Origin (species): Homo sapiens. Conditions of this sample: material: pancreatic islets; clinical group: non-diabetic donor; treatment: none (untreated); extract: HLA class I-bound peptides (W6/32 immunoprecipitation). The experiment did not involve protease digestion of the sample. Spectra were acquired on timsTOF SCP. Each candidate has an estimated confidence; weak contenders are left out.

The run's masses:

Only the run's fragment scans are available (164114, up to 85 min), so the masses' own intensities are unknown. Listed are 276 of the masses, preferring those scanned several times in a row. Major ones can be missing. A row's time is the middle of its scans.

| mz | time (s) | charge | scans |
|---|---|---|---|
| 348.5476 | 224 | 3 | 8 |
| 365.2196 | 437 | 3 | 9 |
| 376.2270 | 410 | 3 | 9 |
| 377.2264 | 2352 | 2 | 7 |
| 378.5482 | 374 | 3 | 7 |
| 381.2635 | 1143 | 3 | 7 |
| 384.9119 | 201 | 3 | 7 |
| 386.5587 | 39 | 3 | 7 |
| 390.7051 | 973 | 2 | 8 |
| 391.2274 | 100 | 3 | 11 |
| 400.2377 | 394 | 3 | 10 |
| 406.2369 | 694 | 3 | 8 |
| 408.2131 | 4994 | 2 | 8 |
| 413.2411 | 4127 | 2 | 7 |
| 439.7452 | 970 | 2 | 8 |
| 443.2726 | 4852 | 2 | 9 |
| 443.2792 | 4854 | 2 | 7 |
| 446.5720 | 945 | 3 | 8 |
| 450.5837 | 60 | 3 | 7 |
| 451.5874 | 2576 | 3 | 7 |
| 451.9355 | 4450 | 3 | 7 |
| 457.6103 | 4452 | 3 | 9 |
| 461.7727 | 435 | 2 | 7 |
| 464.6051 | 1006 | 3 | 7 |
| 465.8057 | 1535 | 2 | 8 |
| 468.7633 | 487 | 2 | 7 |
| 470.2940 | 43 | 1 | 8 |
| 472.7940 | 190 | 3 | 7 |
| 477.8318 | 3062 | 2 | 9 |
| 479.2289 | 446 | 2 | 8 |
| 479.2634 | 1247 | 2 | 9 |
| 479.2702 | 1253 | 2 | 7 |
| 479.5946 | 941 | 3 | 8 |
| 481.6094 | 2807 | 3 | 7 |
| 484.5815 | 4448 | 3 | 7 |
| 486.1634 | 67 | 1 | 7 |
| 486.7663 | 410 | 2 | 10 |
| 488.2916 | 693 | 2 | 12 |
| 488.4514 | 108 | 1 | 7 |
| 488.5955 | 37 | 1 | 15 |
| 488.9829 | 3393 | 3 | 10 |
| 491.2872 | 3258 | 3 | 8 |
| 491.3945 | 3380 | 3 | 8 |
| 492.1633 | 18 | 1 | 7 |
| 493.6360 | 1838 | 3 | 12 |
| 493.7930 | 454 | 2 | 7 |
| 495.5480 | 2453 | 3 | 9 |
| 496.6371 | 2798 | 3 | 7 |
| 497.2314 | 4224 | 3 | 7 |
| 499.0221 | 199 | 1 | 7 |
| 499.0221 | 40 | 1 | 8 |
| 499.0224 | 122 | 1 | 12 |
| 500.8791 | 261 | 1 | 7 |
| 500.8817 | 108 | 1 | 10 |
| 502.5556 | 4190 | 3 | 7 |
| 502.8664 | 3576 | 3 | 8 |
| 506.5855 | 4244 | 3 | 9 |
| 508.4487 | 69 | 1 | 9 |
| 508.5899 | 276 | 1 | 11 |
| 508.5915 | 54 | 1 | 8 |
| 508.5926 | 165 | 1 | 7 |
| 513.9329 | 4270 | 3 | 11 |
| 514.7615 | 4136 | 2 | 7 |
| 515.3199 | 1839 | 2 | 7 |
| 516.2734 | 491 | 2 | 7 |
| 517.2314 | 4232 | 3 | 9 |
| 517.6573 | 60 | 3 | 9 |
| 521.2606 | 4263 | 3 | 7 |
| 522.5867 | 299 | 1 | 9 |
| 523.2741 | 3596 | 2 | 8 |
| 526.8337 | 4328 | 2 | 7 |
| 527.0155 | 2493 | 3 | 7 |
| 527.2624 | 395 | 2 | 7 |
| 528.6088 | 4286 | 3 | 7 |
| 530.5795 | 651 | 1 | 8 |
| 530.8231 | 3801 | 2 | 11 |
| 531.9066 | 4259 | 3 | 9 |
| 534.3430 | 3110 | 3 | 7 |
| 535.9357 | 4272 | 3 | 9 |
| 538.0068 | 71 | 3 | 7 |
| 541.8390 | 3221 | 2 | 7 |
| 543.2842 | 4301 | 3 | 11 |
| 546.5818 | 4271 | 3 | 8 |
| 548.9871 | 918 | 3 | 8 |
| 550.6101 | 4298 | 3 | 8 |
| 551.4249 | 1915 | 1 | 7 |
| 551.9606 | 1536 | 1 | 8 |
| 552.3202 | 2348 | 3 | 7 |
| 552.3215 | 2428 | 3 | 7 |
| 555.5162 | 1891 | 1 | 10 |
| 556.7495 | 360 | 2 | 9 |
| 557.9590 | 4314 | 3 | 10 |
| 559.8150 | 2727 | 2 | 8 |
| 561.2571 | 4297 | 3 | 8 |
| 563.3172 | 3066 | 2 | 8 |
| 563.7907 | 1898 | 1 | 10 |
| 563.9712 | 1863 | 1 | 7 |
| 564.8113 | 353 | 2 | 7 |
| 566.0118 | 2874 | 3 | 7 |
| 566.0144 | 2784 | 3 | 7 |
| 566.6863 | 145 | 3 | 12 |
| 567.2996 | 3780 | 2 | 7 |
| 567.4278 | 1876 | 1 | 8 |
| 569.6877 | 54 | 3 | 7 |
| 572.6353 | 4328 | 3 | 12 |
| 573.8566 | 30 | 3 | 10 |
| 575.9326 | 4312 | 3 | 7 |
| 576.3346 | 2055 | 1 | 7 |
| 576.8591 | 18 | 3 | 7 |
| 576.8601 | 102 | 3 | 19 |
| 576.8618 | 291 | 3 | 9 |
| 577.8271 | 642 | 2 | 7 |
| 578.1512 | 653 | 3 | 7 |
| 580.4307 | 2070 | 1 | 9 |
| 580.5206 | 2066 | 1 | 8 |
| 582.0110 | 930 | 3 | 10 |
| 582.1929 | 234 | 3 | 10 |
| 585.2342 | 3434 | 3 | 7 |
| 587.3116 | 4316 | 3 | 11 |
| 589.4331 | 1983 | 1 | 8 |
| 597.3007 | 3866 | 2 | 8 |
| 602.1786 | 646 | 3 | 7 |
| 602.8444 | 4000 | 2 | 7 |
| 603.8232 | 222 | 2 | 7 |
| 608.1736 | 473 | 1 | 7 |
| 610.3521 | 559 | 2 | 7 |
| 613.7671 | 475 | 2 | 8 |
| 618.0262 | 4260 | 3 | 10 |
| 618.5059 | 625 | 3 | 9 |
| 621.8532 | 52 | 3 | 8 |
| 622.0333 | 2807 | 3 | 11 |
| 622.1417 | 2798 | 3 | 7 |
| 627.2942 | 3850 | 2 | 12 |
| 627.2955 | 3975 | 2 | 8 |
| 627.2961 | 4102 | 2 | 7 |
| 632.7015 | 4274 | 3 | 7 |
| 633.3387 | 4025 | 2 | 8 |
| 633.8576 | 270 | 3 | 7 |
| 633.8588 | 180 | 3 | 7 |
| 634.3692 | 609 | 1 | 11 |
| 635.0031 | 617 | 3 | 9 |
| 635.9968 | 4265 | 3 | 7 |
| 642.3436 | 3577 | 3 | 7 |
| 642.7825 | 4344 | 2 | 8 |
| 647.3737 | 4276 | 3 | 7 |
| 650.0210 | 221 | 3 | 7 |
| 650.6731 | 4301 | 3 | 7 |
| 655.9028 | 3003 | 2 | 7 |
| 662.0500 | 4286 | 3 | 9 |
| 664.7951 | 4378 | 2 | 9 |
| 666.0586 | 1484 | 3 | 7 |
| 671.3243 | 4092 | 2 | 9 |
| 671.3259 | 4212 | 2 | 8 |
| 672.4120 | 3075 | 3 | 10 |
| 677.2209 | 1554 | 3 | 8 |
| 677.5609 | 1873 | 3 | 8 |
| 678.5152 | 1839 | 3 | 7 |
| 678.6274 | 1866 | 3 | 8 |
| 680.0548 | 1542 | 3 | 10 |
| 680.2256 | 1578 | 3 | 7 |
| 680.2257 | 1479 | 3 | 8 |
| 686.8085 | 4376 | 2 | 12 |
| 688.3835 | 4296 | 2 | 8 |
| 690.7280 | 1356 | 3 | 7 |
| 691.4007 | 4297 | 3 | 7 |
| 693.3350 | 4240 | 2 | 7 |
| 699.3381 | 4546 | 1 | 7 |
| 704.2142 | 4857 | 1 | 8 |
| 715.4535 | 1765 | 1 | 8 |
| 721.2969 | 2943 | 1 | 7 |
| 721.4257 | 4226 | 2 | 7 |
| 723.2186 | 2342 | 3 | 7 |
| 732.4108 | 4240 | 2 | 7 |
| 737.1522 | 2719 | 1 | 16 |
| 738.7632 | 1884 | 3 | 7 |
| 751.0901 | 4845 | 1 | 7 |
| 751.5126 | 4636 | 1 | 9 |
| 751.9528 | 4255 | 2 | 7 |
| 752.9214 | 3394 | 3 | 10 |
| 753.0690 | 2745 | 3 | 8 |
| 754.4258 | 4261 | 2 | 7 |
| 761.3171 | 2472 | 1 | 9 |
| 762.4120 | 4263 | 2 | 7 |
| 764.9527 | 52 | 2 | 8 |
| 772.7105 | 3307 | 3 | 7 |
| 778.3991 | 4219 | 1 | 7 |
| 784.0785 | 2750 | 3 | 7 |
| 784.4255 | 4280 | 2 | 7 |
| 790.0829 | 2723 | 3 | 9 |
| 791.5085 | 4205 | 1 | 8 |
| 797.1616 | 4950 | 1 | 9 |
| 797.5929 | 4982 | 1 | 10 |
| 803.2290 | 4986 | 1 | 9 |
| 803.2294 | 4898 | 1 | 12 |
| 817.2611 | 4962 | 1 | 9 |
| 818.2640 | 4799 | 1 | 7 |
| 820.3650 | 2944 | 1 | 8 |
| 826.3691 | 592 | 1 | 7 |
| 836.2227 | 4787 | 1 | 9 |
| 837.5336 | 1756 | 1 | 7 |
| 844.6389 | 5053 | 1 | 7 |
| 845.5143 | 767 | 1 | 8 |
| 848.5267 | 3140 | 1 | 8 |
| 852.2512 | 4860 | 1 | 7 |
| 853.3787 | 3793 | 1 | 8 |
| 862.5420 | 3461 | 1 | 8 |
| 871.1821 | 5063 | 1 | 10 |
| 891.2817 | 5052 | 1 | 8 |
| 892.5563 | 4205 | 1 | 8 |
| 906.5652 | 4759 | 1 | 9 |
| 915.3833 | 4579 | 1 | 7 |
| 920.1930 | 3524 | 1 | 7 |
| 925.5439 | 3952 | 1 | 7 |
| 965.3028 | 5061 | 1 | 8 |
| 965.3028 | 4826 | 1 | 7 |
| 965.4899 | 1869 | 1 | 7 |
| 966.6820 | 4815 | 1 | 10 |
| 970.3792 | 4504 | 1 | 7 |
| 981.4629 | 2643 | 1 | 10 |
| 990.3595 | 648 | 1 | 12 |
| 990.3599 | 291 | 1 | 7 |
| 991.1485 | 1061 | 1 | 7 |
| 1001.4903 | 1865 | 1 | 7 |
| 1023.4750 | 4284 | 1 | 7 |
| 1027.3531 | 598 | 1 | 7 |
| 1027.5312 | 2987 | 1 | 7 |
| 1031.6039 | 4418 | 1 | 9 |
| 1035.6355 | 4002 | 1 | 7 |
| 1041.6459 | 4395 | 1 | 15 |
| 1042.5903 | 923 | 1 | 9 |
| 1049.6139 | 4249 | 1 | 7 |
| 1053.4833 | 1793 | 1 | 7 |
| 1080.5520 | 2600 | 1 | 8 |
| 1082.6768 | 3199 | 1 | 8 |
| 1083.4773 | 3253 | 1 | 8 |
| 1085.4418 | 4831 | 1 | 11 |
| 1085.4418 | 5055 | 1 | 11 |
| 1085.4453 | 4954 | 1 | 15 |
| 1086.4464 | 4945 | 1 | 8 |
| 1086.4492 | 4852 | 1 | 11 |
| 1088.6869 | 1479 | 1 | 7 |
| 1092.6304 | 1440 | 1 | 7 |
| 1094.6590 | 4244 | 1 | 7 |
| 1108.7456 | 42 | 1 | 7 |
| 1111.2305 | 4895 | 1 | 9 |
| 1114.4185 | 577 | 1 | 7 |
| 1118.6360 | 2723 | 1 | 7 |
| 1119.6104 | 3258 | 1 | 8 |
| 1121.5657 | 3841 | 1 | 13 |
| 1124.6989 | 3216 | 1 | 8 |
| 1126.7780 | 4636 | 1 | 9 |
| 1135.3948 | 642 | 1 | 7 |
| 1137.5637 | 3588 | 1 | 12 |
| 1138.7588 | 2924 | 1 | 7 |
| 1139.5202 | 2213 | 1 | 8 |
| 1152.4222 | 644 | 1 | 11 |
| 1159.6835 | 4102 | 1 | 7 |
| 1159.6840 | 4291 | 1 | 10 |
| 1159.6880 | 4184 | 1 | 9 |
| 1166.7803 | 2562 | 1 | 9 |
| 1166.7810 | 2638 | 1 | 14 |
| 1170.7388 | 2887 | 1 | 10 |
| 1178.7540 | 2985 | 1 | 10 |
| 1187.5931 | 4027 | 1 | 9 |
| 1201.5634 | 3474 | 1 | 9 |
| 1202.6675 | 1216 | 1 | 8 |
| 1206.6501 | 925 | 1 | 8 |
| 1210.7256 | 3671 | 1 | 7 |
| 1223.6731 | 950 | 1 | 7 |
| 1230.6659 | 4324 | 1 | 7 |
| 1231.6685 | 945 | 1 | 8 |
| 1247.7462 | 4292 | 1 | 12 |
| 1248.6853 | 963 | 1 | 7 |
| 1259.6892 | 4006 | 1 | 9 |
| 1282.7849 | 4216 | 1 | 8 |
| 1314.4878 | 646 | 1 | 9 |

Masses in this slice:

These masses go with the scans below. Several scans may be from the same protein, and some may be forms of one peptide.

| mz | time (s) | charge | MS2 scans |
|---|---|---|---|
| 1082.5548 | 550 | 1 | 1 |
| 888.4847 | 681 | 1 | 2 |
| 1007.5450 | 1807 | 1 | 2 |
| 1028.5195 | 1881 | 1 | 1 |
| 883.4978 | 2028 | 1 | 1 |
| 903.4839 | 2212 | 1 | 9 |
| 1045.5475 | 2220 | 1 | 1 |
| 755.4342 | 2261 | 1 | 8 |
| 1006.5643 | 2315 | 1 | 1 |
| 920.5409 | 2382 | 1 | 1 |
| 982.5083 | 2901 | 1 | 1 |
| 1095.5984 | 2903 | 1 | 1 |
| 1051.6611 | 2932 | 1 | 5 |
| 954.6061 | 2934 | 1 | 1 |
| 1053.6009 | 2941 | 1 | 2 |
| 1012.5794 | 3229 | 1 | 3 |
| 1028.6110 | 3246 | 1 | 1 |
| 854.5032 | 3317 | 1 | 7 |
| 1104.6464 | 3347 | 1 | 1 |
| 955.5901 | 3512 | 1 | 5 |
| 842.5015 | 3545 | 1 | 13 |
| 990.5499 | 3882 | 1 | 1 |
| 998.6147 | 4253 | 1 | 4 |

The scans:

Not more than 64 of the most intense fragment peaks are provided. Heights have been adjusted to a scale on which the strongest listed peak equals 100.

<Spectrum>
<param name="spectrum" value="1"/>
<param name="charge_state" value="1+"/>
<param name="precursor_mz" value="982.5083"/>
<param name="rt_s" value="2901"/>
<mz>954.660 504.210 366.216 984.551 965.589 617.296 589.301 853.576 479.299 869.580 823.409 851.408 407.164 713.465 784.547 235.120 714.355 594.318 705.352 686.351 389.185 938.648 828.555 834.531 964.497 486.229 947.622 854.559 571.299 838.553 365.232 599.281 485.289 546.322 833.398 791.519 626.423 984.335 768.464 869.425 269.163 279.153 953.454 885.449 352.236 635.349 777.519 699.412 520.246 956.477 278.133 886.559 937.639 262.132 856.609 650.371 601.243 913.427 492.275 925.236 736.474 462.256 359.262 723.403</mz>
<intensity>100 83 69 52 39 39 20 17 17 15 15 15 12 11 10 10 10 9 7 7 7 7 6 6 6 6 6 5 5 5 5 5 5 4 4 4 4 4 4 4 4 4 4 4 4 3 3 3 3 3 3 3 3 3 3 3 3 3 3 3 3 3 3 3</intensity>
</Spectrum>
Leading candidate: PYQDLPHL
Reliability: 0.99
Not ruled out: -
Identified fragments: y2 = 269.163, y3 = 366.216, b3 = 389.185, int YQD = 407.164, y4 = 479.299, b4 = 504.210, int YQDL = 520.246, a5 = 589.301, y5 = 594.318, b5-18 = 599.281, b5 = 617.296, a6 = 686.351, y6-17 = 705.352, b6 = 714.355, a7 = 823.409, b7-18 = 833.398, b7 = 851.408, y7 = 885.449, prec-18 = 964.497

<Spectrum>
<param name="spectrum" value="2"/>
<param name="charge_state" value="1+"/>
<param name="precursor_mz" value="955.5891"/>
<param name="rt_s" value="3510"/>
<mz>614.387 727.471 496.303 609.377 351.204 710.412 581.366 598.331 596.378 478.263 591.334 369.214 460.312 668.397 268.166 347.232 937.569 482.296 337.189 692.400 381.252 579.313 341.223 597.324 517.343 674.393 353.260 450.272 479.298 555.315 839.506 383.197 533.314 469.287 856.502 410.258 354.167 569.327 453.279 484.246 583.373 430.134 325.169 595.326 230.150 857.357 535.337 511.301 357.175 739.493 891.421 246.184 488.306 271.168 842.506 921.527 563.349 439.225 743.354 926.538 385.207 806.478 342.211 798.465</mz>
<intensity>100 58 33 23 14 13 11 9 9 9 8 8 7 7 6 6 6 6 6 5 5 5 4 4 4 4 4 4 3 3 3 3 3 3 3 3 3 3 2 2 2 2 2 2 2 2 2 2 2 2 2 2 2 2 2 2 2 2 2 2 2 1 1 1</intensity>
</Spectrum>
Leading candidate: IDLPGITKV
Reliability: 0.99
Not ruled out: -
Identified fragments: int TK = 230.150, y2 = 246.184, int LPG = 268.166, b3 = 342.211, y3 = 347.232, int PGIT = 369.214, int LPGI = 381.252, int DLPG = 383.197, y4 = 460.312, b5-18 = 478.263, y5 = 517.343, a6 = 581.366, b6-18 = 591.334, y6-18 = 596.378, b6 = 609.377, y6 = 614.387, b7-18 = 692.400, b7 = 710.412, y7 = 727.471, y8 = 842.506, prec-18 = 937.569

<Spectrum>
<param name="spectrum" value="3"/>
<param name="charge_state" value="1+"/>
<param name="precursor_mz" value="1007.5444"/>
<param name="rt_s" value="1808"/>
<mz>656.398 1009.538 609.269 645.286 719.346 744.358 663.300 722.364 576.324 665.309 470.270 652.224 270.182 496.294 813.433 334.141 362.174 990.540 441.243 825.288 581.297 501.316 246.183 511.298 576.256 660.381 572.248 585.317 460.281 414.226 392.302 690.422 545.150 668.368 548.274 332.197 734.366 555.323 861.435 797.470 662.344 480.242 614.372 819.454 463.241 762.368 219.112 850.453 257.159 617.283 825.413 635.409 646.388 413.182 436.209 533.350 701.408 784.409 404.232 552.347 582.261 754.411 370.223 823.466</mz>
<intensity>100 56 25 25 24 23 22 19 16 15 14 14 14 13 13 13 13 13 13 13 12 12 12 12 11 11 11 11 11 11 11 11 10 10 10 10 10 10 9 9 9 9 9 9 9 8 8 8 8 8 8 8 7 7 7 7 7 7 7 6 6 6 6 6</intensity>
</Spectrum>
Leading candidate: STYPVDVVK
Reliability: 0.99
Not ruled out: -
Identified fragments: y2 = 246.183, int TYP = 362.174, y4 = 460.281, b5 = 548.274, b6-18 = 645.286, y6 = 656.398, b6 = 663.300, a7 = 734.366, b7-18 = 744.358, b7 = 762.368, y7 = 819.454, b8 = 861.435

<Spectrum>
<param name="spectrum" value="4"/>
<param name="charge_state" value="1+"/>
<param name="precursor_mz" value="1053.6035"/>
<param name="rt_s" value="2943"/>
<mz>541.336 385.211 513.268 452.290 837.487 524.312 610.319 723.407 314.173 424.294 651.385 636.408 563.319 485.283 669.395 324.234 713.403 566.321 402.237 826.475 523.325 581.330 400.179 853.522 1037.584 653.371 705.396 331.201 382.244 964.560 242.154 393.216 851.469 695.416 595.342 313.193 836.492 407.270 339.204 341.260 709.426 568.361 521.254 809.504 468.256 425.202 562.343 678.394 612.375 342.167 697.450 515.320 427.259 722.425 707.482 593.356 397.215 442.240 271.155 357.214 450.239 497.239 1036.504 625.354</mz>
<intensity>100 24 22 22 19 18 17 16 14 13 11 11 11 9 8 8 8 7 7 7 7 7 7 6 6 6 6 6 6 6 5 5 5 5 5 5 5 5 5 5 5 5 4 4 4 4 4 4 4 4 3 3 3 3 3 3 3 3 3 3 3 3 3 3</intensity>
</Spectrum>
Leading candidate: AEIAQPLLQA
Reliability: 0.99
Not ruled out: -
Identified fragments: int LQ = 242.154, y3-18 = 313.193, b3 = 314.173, int PLL = 324.234, y3 = 331.201, int QPL = 339.204, a4 = 357.214, b4 = 385.211, int QPLL = 452.290, b5 = 513.268, y5-17 = 524.312, y5 = 541.336, b6 = 610.319, y6 = 669.395, a7 = 695.416, b7-18 = 705.396, b7 = 723.407, b8 = 836.492, y8 = 853.522, b9 = 964.560

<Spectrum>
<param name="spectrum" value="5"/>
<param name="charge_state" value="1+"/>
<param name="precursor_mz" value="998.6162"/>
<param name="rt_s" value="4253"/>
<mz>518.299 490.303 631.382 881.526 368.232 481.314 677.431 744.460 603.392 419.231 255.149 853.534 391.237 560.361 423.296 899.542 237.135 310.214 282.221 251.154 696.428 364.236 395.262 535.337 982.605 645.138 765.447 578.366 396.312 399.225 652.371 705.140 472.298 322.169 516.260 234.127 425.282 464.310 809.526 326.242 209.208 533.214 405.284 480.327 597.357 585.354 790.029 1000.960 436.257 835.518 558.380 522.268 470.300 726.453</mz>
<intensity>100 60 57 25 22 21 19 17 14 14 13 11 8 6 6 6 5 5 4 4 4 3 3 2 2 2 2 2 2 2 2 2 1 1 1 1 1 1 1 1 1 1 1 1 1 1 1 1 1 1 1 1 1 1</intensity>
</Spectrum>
Leading candidate: (pyro)-QPLPVILHV
Reliability: 0.99
Not ruled out: -
Identified fragments: y2-18 = 237.135, int LH = 251.154, y2 = 255.149, int LPV = 310.214, b3 = 322.169, int VIL = 326.242, int ILH = 364.236, y3 = 368.232, a4 = 391.237, b4 = 419.231, int LPVI = 423.296, y4 = 481.314, a5 = 490.303, b5 = 518.299, int PVILH = 560.361, a6 = 603.392, b6 = 631.382, y6 = 677.431, b7-18 = 726.453, b7 = 744.460, a8 = 853.534, b8 = 881.526

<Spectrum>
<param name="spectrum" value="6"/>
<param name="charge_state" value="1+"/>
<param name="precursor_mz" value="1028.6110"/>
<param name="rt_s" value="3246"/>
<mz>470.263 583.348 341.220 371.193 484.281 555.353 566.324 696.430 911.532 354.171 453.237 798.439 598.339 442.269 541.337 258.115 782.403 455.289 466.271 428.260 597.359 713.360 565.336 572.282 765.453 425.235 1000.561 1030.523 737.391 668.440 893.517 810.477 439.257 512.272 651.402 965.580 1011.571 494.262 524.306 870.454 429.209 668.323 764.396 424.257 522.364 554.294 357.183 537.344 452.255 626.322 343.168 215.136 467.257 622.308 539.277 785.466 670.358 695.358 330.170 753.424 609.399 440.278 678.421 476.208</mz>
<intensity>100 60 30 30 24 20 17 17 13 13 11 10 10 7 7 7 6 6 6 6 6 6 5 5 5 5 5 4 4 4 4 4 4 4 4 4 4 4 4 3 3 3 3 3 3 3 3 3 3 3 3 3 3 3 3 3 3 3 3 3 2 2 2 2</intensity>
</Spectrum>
Leading candidate: VIQELINTV
Reliability: 0.99
Not ruled out: -
Identified fragments: b3 = 341.220, int IQE = 371.193, a4 = 442.269, b4-18 = 452.255, b4-17 = 453.237, b4 = 470.263, int IQEL = 484.281, y5-18 = 541.337, a5 = 555.353, b5-18 = 565.336, b5-17 = 566.324, b5 = 583.348, a6 = 668.440, b6-18 = 678.421, b6 = 696.430, y7-18 = 798.439, b7 = 810.477, b8-18 = 893.517, b8 = 911.532, prec-17 = 1011.571

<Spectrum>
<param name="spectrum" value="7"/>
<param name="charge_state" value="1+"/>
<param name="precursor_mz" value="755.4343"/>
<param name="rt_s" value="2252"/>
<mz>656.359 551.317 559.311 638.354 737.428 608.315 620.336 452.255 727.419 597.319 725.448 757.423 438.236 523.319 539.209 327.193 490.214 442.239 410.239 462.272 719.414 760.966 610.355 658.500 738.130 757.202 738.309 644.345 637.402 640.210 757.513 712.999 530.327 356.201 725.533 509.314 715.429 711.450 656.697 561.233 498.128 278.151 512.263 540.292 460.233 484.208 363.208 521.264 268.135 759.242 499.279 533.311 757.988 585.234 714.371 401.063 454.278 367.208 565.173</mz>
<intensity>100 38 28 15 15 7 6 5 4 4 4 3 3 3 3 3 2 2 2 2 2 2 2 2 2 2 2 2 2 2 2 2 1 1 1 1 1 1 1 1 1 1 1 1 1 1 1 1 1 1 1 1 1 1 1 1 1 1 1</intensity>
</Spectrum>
Leading candidate: VPPSGLSV
Reliability: 0.98
Not ruled out: -
Identified fragments: b4-18 = 363.208, a5 = 410.239, b5 = 438.236, int PPSGL = 452.255, a6 = 523.319, b6-18 = 533.311, b6 = 551.317, y6 = 559.311, a7 = 610.355, b7-18 = 620.336, b7 = 638.354, y7 = 656.359, prec-18 = 737.428

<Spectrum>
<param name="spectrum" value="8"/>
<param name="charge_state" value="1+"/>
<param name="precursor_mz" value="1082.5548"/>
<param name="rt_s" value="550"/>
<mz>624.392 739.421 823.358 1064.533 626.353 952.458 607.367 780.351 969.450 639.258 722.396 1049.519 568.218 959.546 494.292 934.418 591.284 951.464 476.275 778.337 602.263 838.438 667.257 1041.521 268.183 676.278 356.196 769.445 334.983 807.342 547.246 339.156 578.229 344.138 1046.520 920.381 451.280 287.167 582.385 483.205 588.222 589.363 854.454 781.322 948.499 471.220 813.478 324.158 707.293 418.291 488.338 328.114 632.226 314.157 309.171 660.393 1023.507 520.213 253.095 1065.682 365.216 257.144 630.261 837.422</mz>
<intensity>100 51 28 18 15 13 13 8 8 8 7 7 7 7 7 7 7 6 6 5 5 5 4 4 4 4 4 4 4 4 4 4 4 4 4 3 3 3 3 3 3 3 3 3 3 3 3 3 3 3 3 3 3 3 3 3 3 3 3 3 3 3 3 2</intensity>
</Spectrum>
Leading candidate: MPDDHARKI
Reliability: 0.99
Not ruled out: -
Identified fragments: int DH = 253.095, int PDD = 328.114, b3 = 344.138, b5-18 = 578.229, y5-17 = 607.367, y5 = 624.392, a6 = 639.258, b6 = 667.257, y6-17 = 722.396, y6 = 739.421, b7 = 823.358, y7-17 = 837.422, y7 = 854.454, b8-17 = 934.418, b8 = 951.464, prec-18 = 1064.533

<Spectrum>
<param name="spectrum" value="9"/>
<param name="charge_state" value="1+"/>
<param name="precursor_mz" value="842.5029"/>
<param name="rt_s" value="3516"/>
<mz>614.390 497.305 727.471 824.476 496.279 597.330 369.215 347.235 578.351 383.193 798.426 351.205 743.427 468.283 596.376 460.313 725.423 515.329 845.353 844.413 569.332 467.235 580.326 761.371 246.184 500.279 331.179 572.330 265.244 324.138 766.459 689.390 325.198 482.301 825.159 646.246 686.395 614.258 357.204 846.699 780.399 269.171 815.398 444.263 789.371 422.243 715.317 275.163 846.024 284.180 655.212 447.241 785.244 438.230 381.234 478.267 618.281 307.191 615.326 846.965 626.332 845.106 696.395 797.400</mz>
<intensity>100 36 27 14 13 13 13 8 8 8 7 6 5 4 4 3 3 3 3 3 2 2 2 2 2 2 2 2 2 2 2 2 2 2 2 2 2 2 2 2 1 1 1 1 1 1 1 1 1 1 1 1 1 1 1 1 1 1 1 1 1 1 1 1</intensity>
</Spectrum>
Against scan 2, this peptide measures about 113.09 Da lighter. Shared peaks include scan 2's y2, y3, y4, y6 and y7. Moved by the same mass: scan 2's b6 to 496.279 (b5 here), b7 to 597.330 (b6 here).
Leading candidate: DLPGITKV
Reliability: 0.99
Not ruled out: -
Identified fragments: y2 = 246.184, y3 = 347.235, int PGIT = 369.215, b4 = 383.193, y4 = 460.313, a5 = 468.283, b5-18 = 478.267, b5 = 496.279, int PGITK = 497.305, a6 = 569.332, y6-18 = 596.376, b6 = 597.330, y6 = 614.390, b7 = 725.423, y7 = 727.471, prec-18 = 824.476

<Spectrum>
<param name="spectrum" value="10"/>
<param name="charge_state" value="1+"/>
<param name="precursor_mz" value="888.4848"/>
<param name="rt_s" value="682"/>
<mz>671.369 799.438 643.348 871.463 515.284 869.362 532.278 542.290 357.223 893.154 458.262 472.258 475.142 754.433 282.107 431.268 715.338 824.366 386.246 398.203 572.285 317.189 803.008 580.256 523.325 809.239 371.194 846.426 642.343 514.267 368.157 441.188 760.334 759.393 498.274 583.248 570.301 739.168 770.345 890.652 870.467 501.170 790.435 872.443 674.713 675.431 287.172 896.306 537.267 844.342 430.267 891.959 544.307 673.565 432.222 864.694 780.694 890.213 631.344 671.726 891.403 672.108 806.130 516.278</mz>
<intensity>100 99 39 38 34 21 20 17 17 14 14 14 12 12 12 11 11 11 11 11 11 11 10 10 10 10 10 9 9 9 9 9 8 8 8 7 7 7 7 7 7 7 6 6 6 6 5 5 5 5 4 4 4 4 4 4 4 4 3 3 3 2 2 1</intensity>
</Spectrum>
Leading candidate: KEVTGGVQA
Reliability: 0.99
Not ruled out: -
Identified fragments: y3 = 317.189, b3 = 357.223, a4 = 430.267, b4 = 458.262, b5-17 = 498.274, y6-18 = 514.267, b5 = 515.284, y6 = 532.278, y7 = 631.344, b7 = 671.369, b8 = 799.438, prec-18 = 870.467, prec-17 = 871.463

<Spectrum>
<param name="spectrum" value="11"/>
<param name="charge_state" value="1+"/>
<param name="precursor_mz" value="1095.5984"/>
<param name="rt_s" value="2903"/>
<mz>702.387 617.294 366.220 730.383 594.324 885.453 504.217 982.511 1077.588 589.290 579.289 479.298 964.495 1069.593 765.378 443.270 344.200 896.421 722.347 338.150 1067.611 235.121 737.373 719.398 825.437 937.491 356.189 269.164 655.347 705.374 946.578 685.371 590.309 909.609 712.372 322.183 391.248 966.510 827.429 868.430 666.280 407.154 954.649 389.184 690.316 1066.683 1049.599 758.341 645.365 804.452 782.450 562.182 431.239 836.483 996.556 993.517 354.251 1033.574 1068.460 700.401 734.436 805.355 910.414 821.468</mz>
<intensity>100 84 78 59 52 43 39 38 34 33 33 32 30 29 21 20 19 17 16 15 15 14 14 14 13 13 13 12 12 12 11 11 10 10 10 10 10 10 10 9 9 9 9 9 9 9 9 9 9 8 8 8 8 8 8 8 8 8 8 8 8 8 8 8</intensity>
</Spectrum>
Relative to scan 1, the neutral mass is about 113.09 Da heavier. The peaks in common include scan 1's y2, y3, y4, y5 and y7. Moved by the same mass: scan 1's b4 to 617.294 (b5 here), b5 to 730.383 (b6 here), b6 to 827.429 (b7 here), b7 to 964.495 (b8 here).
Leading candidate: IPYQDLPHL
Reliability: 0.99
Not ruled out: -
Identified fragments: int PH = 235.121, y2 = 269.164, y3 = 366.220, int PYQ = 389.184, int YQD = 407.154, y4 = 479.298, int PYQD = 504.217, y5 = 594.324, b5 = 617.294, a6 = 702.387, y6-17 = 705.374, b6-18 = 712.372, b6 = 730.383, b7 = 827.429, y7-17 = 868.430, y7 = 885.453, b8 = 964.495, y8 = 982.511, prec-18 = 1077.588

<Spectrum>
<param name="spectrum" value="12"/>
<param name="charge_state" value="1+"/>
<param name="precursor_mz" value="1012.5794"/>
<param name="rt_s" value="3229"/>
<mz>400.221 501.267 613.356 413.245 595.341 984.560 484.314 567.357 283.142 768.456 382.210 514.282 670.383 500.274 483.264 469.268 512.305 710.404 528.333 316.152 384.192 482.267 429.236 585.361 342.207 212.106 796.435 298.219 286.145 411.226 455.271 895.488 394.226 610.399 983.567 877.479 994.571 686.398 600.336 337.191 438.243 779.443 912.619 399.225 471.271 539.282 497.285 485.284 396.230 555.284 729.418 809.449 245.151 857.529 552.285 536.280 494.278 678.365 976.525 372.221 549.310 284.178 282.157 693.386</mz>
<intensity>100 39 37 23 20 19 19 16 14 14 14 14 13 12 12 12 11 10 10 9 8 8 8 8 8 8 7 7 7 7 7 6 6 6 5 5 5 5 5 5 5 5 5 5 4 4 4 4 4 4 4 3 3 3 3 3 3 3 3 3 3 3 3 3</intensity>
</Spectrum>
Leading candidate: ALLDVTPNAV
Reliability: 0.99
Not ruled out: -
Identified fragments: int PN = 212.106, int PNA = 283.142, b3 = 298.219, int DVT = 316.152, int LLD = 342.207, y4-18 = 382.210, int TPNA = 384.192, y4 = 400.221, b4 = 413.245, int LDVT = 429.236, y5-18 = 483.264, a5 = 484.314, y5 = 501.267, b5 = 512.305, a6 = 585.361, b6-18 = 595.341, y6 = 600.336, b6 = 613.356, b7 = 710.404, b9-18 = 877.479, b9 = 895.488, prec-18 = 994.571

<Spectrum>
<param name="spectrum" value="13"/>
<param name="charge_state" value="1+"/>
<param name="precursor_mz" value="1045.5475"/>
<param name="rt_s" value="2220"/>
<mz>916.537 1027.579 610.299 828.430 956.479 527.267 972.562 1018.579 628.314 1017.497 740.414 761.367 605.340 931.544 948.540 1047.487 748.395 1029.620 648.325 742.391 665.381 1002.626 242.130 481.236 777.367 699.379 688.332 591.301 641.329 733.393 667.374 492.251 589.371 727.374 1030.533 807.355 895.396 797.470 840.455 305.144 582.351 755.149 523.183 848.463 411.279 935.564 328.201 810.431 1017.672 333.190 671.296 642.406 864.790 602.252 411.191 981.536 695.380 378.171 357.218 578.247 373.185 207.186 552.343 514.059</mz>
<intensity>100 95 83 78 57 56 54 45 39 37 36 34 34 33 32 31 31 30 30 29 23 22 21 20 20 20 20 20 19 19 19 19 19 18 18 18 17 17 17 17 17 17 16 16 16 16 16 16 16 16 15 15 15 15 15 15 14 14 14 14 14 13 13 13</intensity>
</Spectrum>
Leading candidate: HLFETISQA
Reliability: 0.95
Not ruled out: -
Identified fragments: y3 = 305.144, int FET = 378.171, b4 = 527.267, b5-18 = 610.299, b5 = 628.314, y6 = 648.325, b7-18 = 810.431, b7 = 828.430, b8 = 956.479

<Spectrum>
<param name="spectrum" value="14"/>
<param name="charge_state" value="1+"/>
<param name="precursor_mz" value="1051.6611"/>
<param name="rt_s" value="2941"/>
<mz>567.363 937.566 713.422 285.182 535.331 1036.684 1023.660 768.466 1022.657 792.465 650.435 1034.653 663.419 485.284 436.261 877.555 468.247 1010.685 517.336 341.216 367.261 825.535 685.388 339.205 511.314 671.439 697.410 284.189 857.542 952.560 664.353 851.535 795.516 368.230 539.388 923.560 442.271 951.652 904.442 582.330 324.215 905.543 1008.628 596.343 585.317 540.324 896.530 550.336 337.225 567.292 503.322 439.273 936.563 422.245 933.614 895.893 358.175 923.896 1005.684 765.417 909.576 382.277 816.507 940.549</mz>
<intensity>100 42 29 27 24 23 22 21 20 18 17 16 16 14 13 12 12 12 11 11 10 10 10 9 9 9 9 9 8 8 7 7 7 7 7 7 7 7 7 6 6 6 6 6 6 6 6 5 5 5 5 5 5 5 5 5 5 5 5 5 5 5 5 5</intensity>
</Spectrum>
Leading candidate: PPGLAVKELK
Reliability: 0.95
Not ruled out: -
Identified fragments: int PGLA = 339.205, int GLAV = 341.216, b5 = 436.261, y4 = 517.336, b6 = 535.331, b7 = 663.419, b8 = 792.465, y8 = 857.542, a9 = 877.555, b9 = 905.543, y9-18 = 936.563, y9-17 = 937.566, prec-17 = 1034.653

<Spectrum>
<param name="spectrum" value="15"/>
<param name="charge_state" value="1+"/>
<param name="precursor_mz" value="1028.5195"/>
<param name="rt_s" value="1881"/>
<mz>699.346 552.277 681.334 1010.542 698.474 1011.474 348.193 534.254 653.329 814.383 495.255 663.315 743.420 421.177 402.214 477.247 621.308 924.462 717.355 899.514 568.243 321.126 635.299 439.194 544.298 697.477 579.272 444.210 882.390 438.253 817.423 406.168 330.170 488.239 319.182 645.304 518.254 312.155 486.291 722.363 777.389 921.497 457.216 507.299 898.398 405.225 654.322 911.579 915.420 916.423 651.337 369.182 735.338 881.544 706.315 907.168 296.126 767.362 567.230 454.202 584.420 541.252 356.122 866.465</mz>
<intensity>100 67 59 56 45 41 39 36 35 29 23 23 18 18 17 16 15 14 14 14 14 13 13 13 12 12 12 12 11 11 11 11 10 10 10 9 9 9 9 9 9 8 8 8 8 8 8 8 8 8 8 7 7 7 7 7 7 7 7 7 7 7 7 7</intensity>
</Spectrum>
Leading candidate: LTDFGFSNK
Reliability: 0.99
Not ruled out: -
Identified fragments: b3 = 330.170, y3 = 348.193, int GFSN = 406.168, int TDFG = 421.177, int FGFS = 439.194, b4 = 477.247, y4 = 495.255, b5 = 534.254, y5 = 552.277, a6 = 653.329, a6+i = 654.322, b6-18 = 663.315, b6 = 681.334, y6 = 699.346, y7 = 814.383, b8 = 882.390, y8-17 = 898.398, y8 = 915.420, y8+i = 916.423, prec-17 = 1011.474

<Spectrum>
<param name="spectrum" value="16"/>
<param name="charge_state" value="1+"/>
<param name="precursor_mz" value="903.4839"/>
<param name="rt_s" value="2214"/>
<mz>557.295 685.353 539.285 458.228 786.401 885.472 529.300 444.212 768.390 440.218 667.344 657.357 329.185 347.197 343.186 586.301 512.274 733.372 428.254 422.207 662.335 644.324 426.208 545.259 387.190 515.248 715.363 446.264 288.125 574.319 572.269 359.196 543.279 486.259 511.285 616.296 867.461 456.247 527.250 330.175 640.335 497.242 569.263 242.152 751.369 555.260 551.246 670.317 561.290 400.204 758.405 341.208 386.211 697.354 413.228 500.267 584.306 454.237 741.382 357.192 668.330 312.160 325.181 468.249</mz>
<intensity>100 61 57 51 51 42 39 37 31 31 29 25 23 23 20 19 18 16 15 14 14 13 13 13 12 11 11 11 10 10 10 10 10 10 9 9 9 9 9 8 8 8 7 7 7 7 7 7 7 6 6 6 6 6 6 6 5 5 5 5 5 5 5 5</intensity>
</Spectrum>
Leading candidate: GLATDVQTV
Reliability: 0.99
Not ruled out: -
Identified fragments: b3 = 242.152, int ATD = 288.125, b4-18 = 325.181, y3-18 = 329.185, y3 = 347.197, int ATDV = 387.190, y4-18 = 428.254, b5-18 = 440.218, int TDVQ = 444.212, y4 = 446.264, b5 = 458.228, a6 = 529.300, b6-18 = 539.285, y5-18 = 543.279, b6 = 557.295, y5 = 561.290, y6-18 = 644.324, a7 = 657.357, y6 = 662.335, b7-18 = 667.344, b7-17 = 668.330, b7 = 685.353, y7-18 = 715.363, y7 = 733.372, a8 = 758.405, b8-18 = 768.390, b8 = 786.401, prec-18 = 885.472

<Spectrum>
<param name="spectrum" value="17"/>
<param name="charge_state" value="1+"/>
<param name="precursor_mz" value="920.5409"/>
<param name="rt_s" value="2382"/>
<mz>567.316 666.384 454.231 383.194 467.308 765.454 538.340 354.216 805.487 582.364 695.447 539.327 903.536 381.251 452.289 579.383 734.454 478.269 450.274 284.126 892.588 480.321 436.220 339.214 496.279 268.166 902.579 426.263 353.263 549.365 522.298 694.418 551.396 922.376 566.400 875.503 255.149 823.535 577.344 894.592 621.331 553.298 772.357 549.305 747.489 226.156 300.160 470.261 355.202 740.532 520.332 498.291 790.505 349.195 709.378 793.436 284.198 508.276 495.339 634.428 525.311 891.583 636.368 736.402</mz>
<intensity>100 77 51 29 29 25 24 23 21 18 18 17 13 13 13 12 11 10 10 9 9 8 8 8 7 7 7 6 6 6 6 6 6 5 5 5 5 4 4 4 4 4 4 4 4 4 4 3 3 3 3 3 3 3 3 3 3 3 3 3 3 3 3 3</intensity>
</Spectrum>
Leading candidate: DAPVALVVH
Reliability: 0.90
Not ruled out: -
Identified fragments: y2 = 255.149, int APV = 268.166, b3 = 284.126, int VAL = 284.198, y3 = 354.216, a4 = 355.202, int PVAL = 381.251, b4 = 383.194, b5-18 = 436.220, b5 = 454.231, y4 = 467.308, int PVALV = 480.321, y5 = 538.340, a6 = 539.327, b6-18 = 549.305, b6 = 567.316, int PVALVV = 579.383, b7 = 666.384, y7 = 734.454, b8 = 765.454, y8 = 805.487

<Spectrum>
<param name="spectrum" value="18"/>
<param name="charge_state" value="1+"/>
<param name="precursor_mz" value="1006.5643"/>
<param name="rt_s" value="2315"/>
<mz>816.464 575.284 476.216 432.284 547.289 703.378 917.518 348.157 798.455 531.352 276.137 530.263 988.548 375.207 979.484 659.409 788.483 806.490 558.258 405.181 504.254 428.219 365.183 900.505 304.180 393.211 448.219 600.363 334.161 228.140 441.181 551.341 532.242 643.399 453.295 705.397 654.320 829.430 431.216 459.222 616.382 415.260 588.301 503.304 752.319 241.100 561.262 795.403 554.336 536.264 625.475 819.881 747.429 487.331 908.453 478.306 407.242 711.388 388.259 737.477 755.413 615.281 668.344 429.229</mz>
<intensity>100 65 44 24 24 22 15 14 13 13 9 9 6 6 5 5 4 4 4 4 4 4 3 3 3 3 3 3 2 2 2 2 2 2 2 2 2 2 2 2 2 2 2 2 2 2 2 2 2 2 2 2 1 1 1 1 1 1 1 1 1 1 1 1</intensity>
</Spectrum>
Leading candidate: AEFQVKITA
Reliability: 0.99
Not ruled out: -
Identified fragments: int FQ = 276.137, b3 = 348.157, int FQV = 375.207, int EFQ = 405.181, y4-17 = 415.260, y4 = 432.284, a4 = 448.219, b4 = 476.216, int FQVK = 503.304, int EFQV = 504.254, y5 = 531.352, a5 = 547.289, b5-17 = 558.258, b5 = 575.284, y6 = 659.409, b6 = 703.378, b7-18 = 798.455, y7 = 806.490, b7 = 816.464, b8 = 917.518, prec-18 = 988.548

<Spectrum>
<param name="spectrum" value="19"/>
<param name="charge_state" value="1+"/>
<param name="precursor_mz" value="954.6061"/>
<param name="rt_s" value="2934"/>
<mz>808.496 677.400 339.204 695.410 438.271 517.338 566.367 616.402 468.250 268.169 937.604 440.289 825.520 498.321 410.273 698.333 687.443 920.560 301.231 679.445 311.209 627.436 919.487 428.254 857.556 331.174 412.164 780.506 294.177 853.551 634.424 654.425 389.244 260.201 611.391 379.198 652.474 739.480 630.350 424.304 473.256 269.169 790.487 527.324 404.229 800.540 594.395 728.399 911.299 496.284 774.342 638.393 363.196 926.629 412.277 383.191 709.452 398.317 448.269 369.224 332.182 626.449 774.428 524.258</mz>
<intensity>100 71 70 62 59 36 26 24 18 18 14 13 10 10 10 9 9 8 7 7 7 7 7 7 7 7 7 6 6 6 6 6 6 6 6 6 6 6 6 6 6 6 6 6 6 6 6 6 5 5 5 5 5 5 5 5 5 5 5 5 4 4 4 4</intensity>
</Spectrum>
Relative to scan 14, this peptide measures about 97.05 Da lighter. Shared peaks include that scan's y4 and y8. Shifted by that mass: that scan's b5 to 339.204 (b4 here), b6 to 438.271 (b5 here), b7 to 566.367 (b6 here), b8 to 695.410 (b7 here), b9 to 808.496 (b8 here).
Leading candidate: PGLAVKELK
Reliability: 0.99
Not ruled out: -
Identified fragments: y2 = 260.201, b3 = 268.169, b3+i = 269.169, a4 = 311.209, b4 = 339.204, y3 = 389.244, a5 = 410.273, int AVKE = 428.254, b5 = 438.271, y4 = 517.338, b6 = 566.367, y5 = 616.402, b7-18 = 677.400, y6 = 687.443, b7 = 695.410, a8 = 780.506, b8-18 = 790.487, y7 = 800.540, b8 = 808.496, y8 = 857.556

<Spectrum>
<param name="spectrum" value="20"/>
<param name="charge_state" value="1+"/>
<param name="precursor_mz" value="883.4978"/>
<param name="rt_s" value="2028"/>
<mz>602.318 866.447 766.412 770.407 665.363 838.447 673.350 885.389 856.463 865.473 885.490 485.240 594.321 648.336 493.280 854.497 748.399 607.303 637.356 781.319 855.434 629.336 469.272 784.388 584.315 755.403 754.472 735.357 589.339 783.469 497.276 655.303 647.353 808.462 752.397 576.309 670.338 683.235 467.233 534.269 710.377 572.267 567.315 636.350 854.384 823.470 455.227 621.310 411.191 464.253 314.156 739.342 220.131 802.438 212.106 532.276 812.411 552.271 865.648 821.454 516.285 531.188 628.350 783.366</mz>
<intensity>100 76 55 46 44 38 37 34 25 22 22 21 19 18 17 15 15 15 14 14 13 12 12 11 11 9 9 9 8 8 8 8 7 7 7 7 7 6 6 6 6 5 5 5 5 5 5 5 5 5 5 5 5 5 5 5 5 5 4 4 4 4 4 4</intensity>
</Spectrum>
Leading candidate: LPAPNTATV
Reliability: 0.99
Not ruled out: -
Identified fragments: int PN = 212.106, int PNTAT = 485.240, b5 = 493.280, int PAPNTA = 552.271, b6-18 = 576.309, y6-18 = 584.315, b6 = 594.321, y6 = 602.318, b7-18 = 647.353, b7-17 = 648.336, b7 = 665.363, y7 = 673.350, b8-18 = 748.399, y8-18 = 752.397, b8 = 766.412, y8 = 770.407, prec-18 = 865.473

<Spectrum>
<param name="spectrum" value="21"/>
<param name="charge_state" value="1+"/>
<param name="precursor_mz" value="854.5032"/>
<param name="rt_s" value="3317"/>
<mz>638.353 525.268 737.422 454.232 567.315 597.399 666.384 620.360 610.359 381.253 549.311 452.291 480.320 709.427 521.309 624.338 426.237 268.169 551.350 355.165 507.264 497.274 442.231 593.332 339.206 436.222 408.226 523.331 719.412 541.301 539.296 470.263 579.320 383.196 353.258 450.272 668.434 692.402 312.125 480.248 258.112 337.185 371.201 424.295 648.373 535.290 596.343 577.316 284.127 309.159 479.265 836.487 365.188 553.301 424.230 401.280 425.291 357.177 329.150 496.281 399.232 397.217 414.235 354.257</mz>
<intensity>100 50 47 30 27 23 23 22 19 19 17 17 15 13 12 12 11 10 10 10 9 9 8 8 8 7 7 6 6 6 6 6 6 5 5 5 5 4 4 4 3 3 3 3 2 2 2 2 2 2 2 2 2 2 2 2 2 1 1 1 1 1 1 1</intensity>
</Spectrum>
Leading candidate: ADAPVALVV
Reliability: 0.99
Not ruled out: -
Identified fragments: b3 = 258.112, int APV = 268.169, int DAP = 284.127, int APVA = 339.206, b4 = 355.165, int PVAL = 381.253, int DAPV = 383.196, y4 = 401.280, a5 = 426.237, b5-18 = 436.222, b5 = 454.232, int PVALV = 480.320, a6 = 497.274, b6 = 525.268, y6 = 597.399, a7 = 610.359, b7 = 638.353, y7 = 668.434, a8 = 709.427, b8-18 = 719.412, b8 = 737.422, prec-18 = 836.487

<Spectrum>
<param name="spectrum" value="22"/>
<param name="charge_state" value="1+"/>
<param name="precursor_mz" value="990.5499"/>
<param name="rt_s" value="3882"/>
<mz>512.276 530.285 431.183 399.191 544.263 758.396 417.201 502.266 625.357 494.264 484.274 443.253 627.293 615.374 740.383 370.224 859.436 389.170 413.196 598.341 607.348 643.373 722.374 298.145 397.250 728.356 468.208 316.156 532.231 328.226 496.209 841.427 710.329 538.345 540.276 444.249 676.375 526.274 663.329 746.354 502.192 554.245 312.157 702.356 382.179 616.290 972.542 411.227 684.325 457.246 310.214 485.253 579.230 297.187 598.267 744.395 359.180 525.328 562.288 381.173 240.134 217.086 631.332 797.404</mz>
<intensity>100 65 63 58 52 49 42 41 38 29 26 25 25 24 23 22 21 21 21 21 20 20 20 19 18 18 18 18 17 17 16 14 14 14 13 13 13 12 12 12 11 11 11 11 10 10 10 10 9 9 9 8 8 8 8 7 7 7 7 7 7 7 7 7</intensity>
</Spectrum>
Leading candidate: ESISLDTLI
Reliability: 0.60
Not ruled out: TLIDSLDTL (0.30)
Another sequence also explains some of the peaks.
Identified fragments, assuming the first: b2 = 217.086, int SLD-18 = 298.145, int SLD = 316.156, y3-18 = 328.226, b4-18 = 399.191, b4 = 417.201, y4-18 = 443.253, y4-18+i = 444.249, b5-18 = 512.276, b5 = 530.285, b6-18 = 627.293, y6-18 = 643.373, b7-18 = 728.356, b7 = 746.354, b8-18 = 841.427, b8 = 859.436, prec-18 = 972.542

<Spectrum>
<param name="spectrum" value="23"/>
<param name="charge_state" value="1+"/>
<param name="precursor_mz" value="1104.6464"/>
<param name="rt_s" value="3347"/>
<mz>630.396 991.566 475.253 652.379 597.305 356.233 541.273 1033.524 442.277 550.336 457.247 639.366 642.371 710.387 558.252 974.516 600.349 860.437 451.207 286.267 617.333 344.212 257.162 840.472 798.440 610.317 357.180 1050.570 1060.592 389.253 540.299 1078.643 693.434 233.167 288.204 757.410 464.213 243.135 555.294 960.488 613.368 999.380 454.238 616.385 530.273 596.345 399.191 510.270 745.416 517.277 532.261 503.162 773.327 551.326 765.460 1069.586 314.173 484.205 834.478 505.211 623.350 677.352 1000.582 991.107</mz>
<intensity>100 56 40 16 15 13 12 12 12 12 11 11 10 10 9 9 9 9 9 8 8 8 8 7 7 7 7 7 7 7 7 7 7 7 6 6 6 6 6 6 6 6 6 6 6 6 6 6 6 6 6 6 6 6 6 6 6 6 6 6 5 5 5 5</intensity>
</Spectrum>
Leading candidate: FVIDLQTRL
Reliability: 0.99
Not ruled out: -
Identified fragments: y2 = 288.204, int DLQ = 357.180, y3 = 389.253, b4-18 = 457.247, b4 = 475.253, y5-17 = 613.368, y5 = 630.396, y6 = 745.416

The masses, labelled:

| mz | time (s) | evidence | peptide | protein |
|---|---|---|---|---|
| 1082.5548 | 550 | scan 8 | MPDDHARKI | TTC17 |
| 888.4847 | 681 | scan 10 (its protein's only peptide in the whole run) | KEVTGGVQA | DCDC2 (rests on one peptide) |
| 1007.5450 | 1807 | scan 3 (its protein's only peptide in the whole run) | STYPVDVVK | SLC25A29 (rests on one peptide) |
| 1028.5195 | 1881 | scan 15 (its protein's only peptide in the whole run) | LTDFGFSNK | SNRK (rests on one peptide) |
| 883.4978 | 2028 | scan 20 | LPAPNTATV | ATF7IP |
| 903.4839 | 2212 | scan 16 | GLATDVQTV | PSMB3 |
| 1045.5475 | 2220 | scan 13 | HLFETISQA | PSMB3 |
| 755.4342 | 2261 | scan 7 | VPPSGLSV | ANGPTL4 |
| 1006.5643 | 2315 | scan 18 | AEFQVKITA | ATF7IP |
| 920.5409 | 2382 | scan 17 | DAPVALVVH | ELAC2 |
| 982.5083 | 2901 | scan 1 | PYQDLPHL | MGLL |
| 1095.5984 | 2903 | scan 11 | IPYQDLPHL | MGLL |
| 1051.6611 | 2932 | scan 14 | PPGLAVKELK | RPL38 |
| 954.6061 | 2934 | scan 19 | PGLAVKELK | RPL38 |
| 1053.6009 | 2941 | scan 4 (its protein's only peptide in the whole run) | AEIAQPLLQA | ENPP5 (rests on one peptide) |
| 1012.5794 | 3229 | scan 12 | ALLDVTPNAV | TJP1 |
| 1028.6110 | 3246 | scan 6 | VIQELINTV | DNM2 (or a close relative) |
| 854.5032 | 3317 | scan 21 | ADAPVALVV | ELAC2 |
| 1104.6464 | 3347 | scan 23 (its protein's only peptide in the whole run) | FVIDLQTRL | RBM39 (rests on one peptide) |
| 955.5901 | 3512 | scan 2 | IDLPGITKV | DNM2 (or a close relative) |
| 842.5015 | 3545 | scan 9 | DLPGITKV | DNM2 (or a close relative) |
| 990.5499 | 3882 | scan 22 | ESISLDTLI (uncertain) | - |
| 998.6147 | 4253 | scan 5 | (pyro)-QPLPVILHV | ATF7IP |

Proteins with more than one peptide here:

- Scans 1 and 11: 2 peptides of Monoglyceride lipase (MGLL, Q99685). These scans cover residues 14-22 of its 303 residues.
- Scans 2, 6 and 9: 3 peptides of Dynamin-2 (DNM2, P50570). These scans cover residues 135-143 and 431-439 of its 870 residues. Each could also come from a close relative.
- Scans 5, 18 and 20: 3 peptides of Activating transcription factor 7-interacting protein 1 (ATF7IP, Q6VMQ6). These scans cover residues 579-587, 753-761 and 779-787 of its 1270 residues.
- Scans 13 and 16: 2 peptides of Proteasome subunit beta type-3 (PSMB3, P49720). These scans cover residues 55-63 and 162-170 of its 205 residues.
- Scans 14 and 19: 2 peptides of Large ribosomal subunit protein eL38 (RPL38, P63173). These scans cover residues 61-70 of its 70 residues.
- Scans 17 and 21: 2 peptides of Zinc phosphodiesterase ELAC protein 2 (ELAC2, Q9BQ52). These scans cover residues 333-342 of its 826 residues.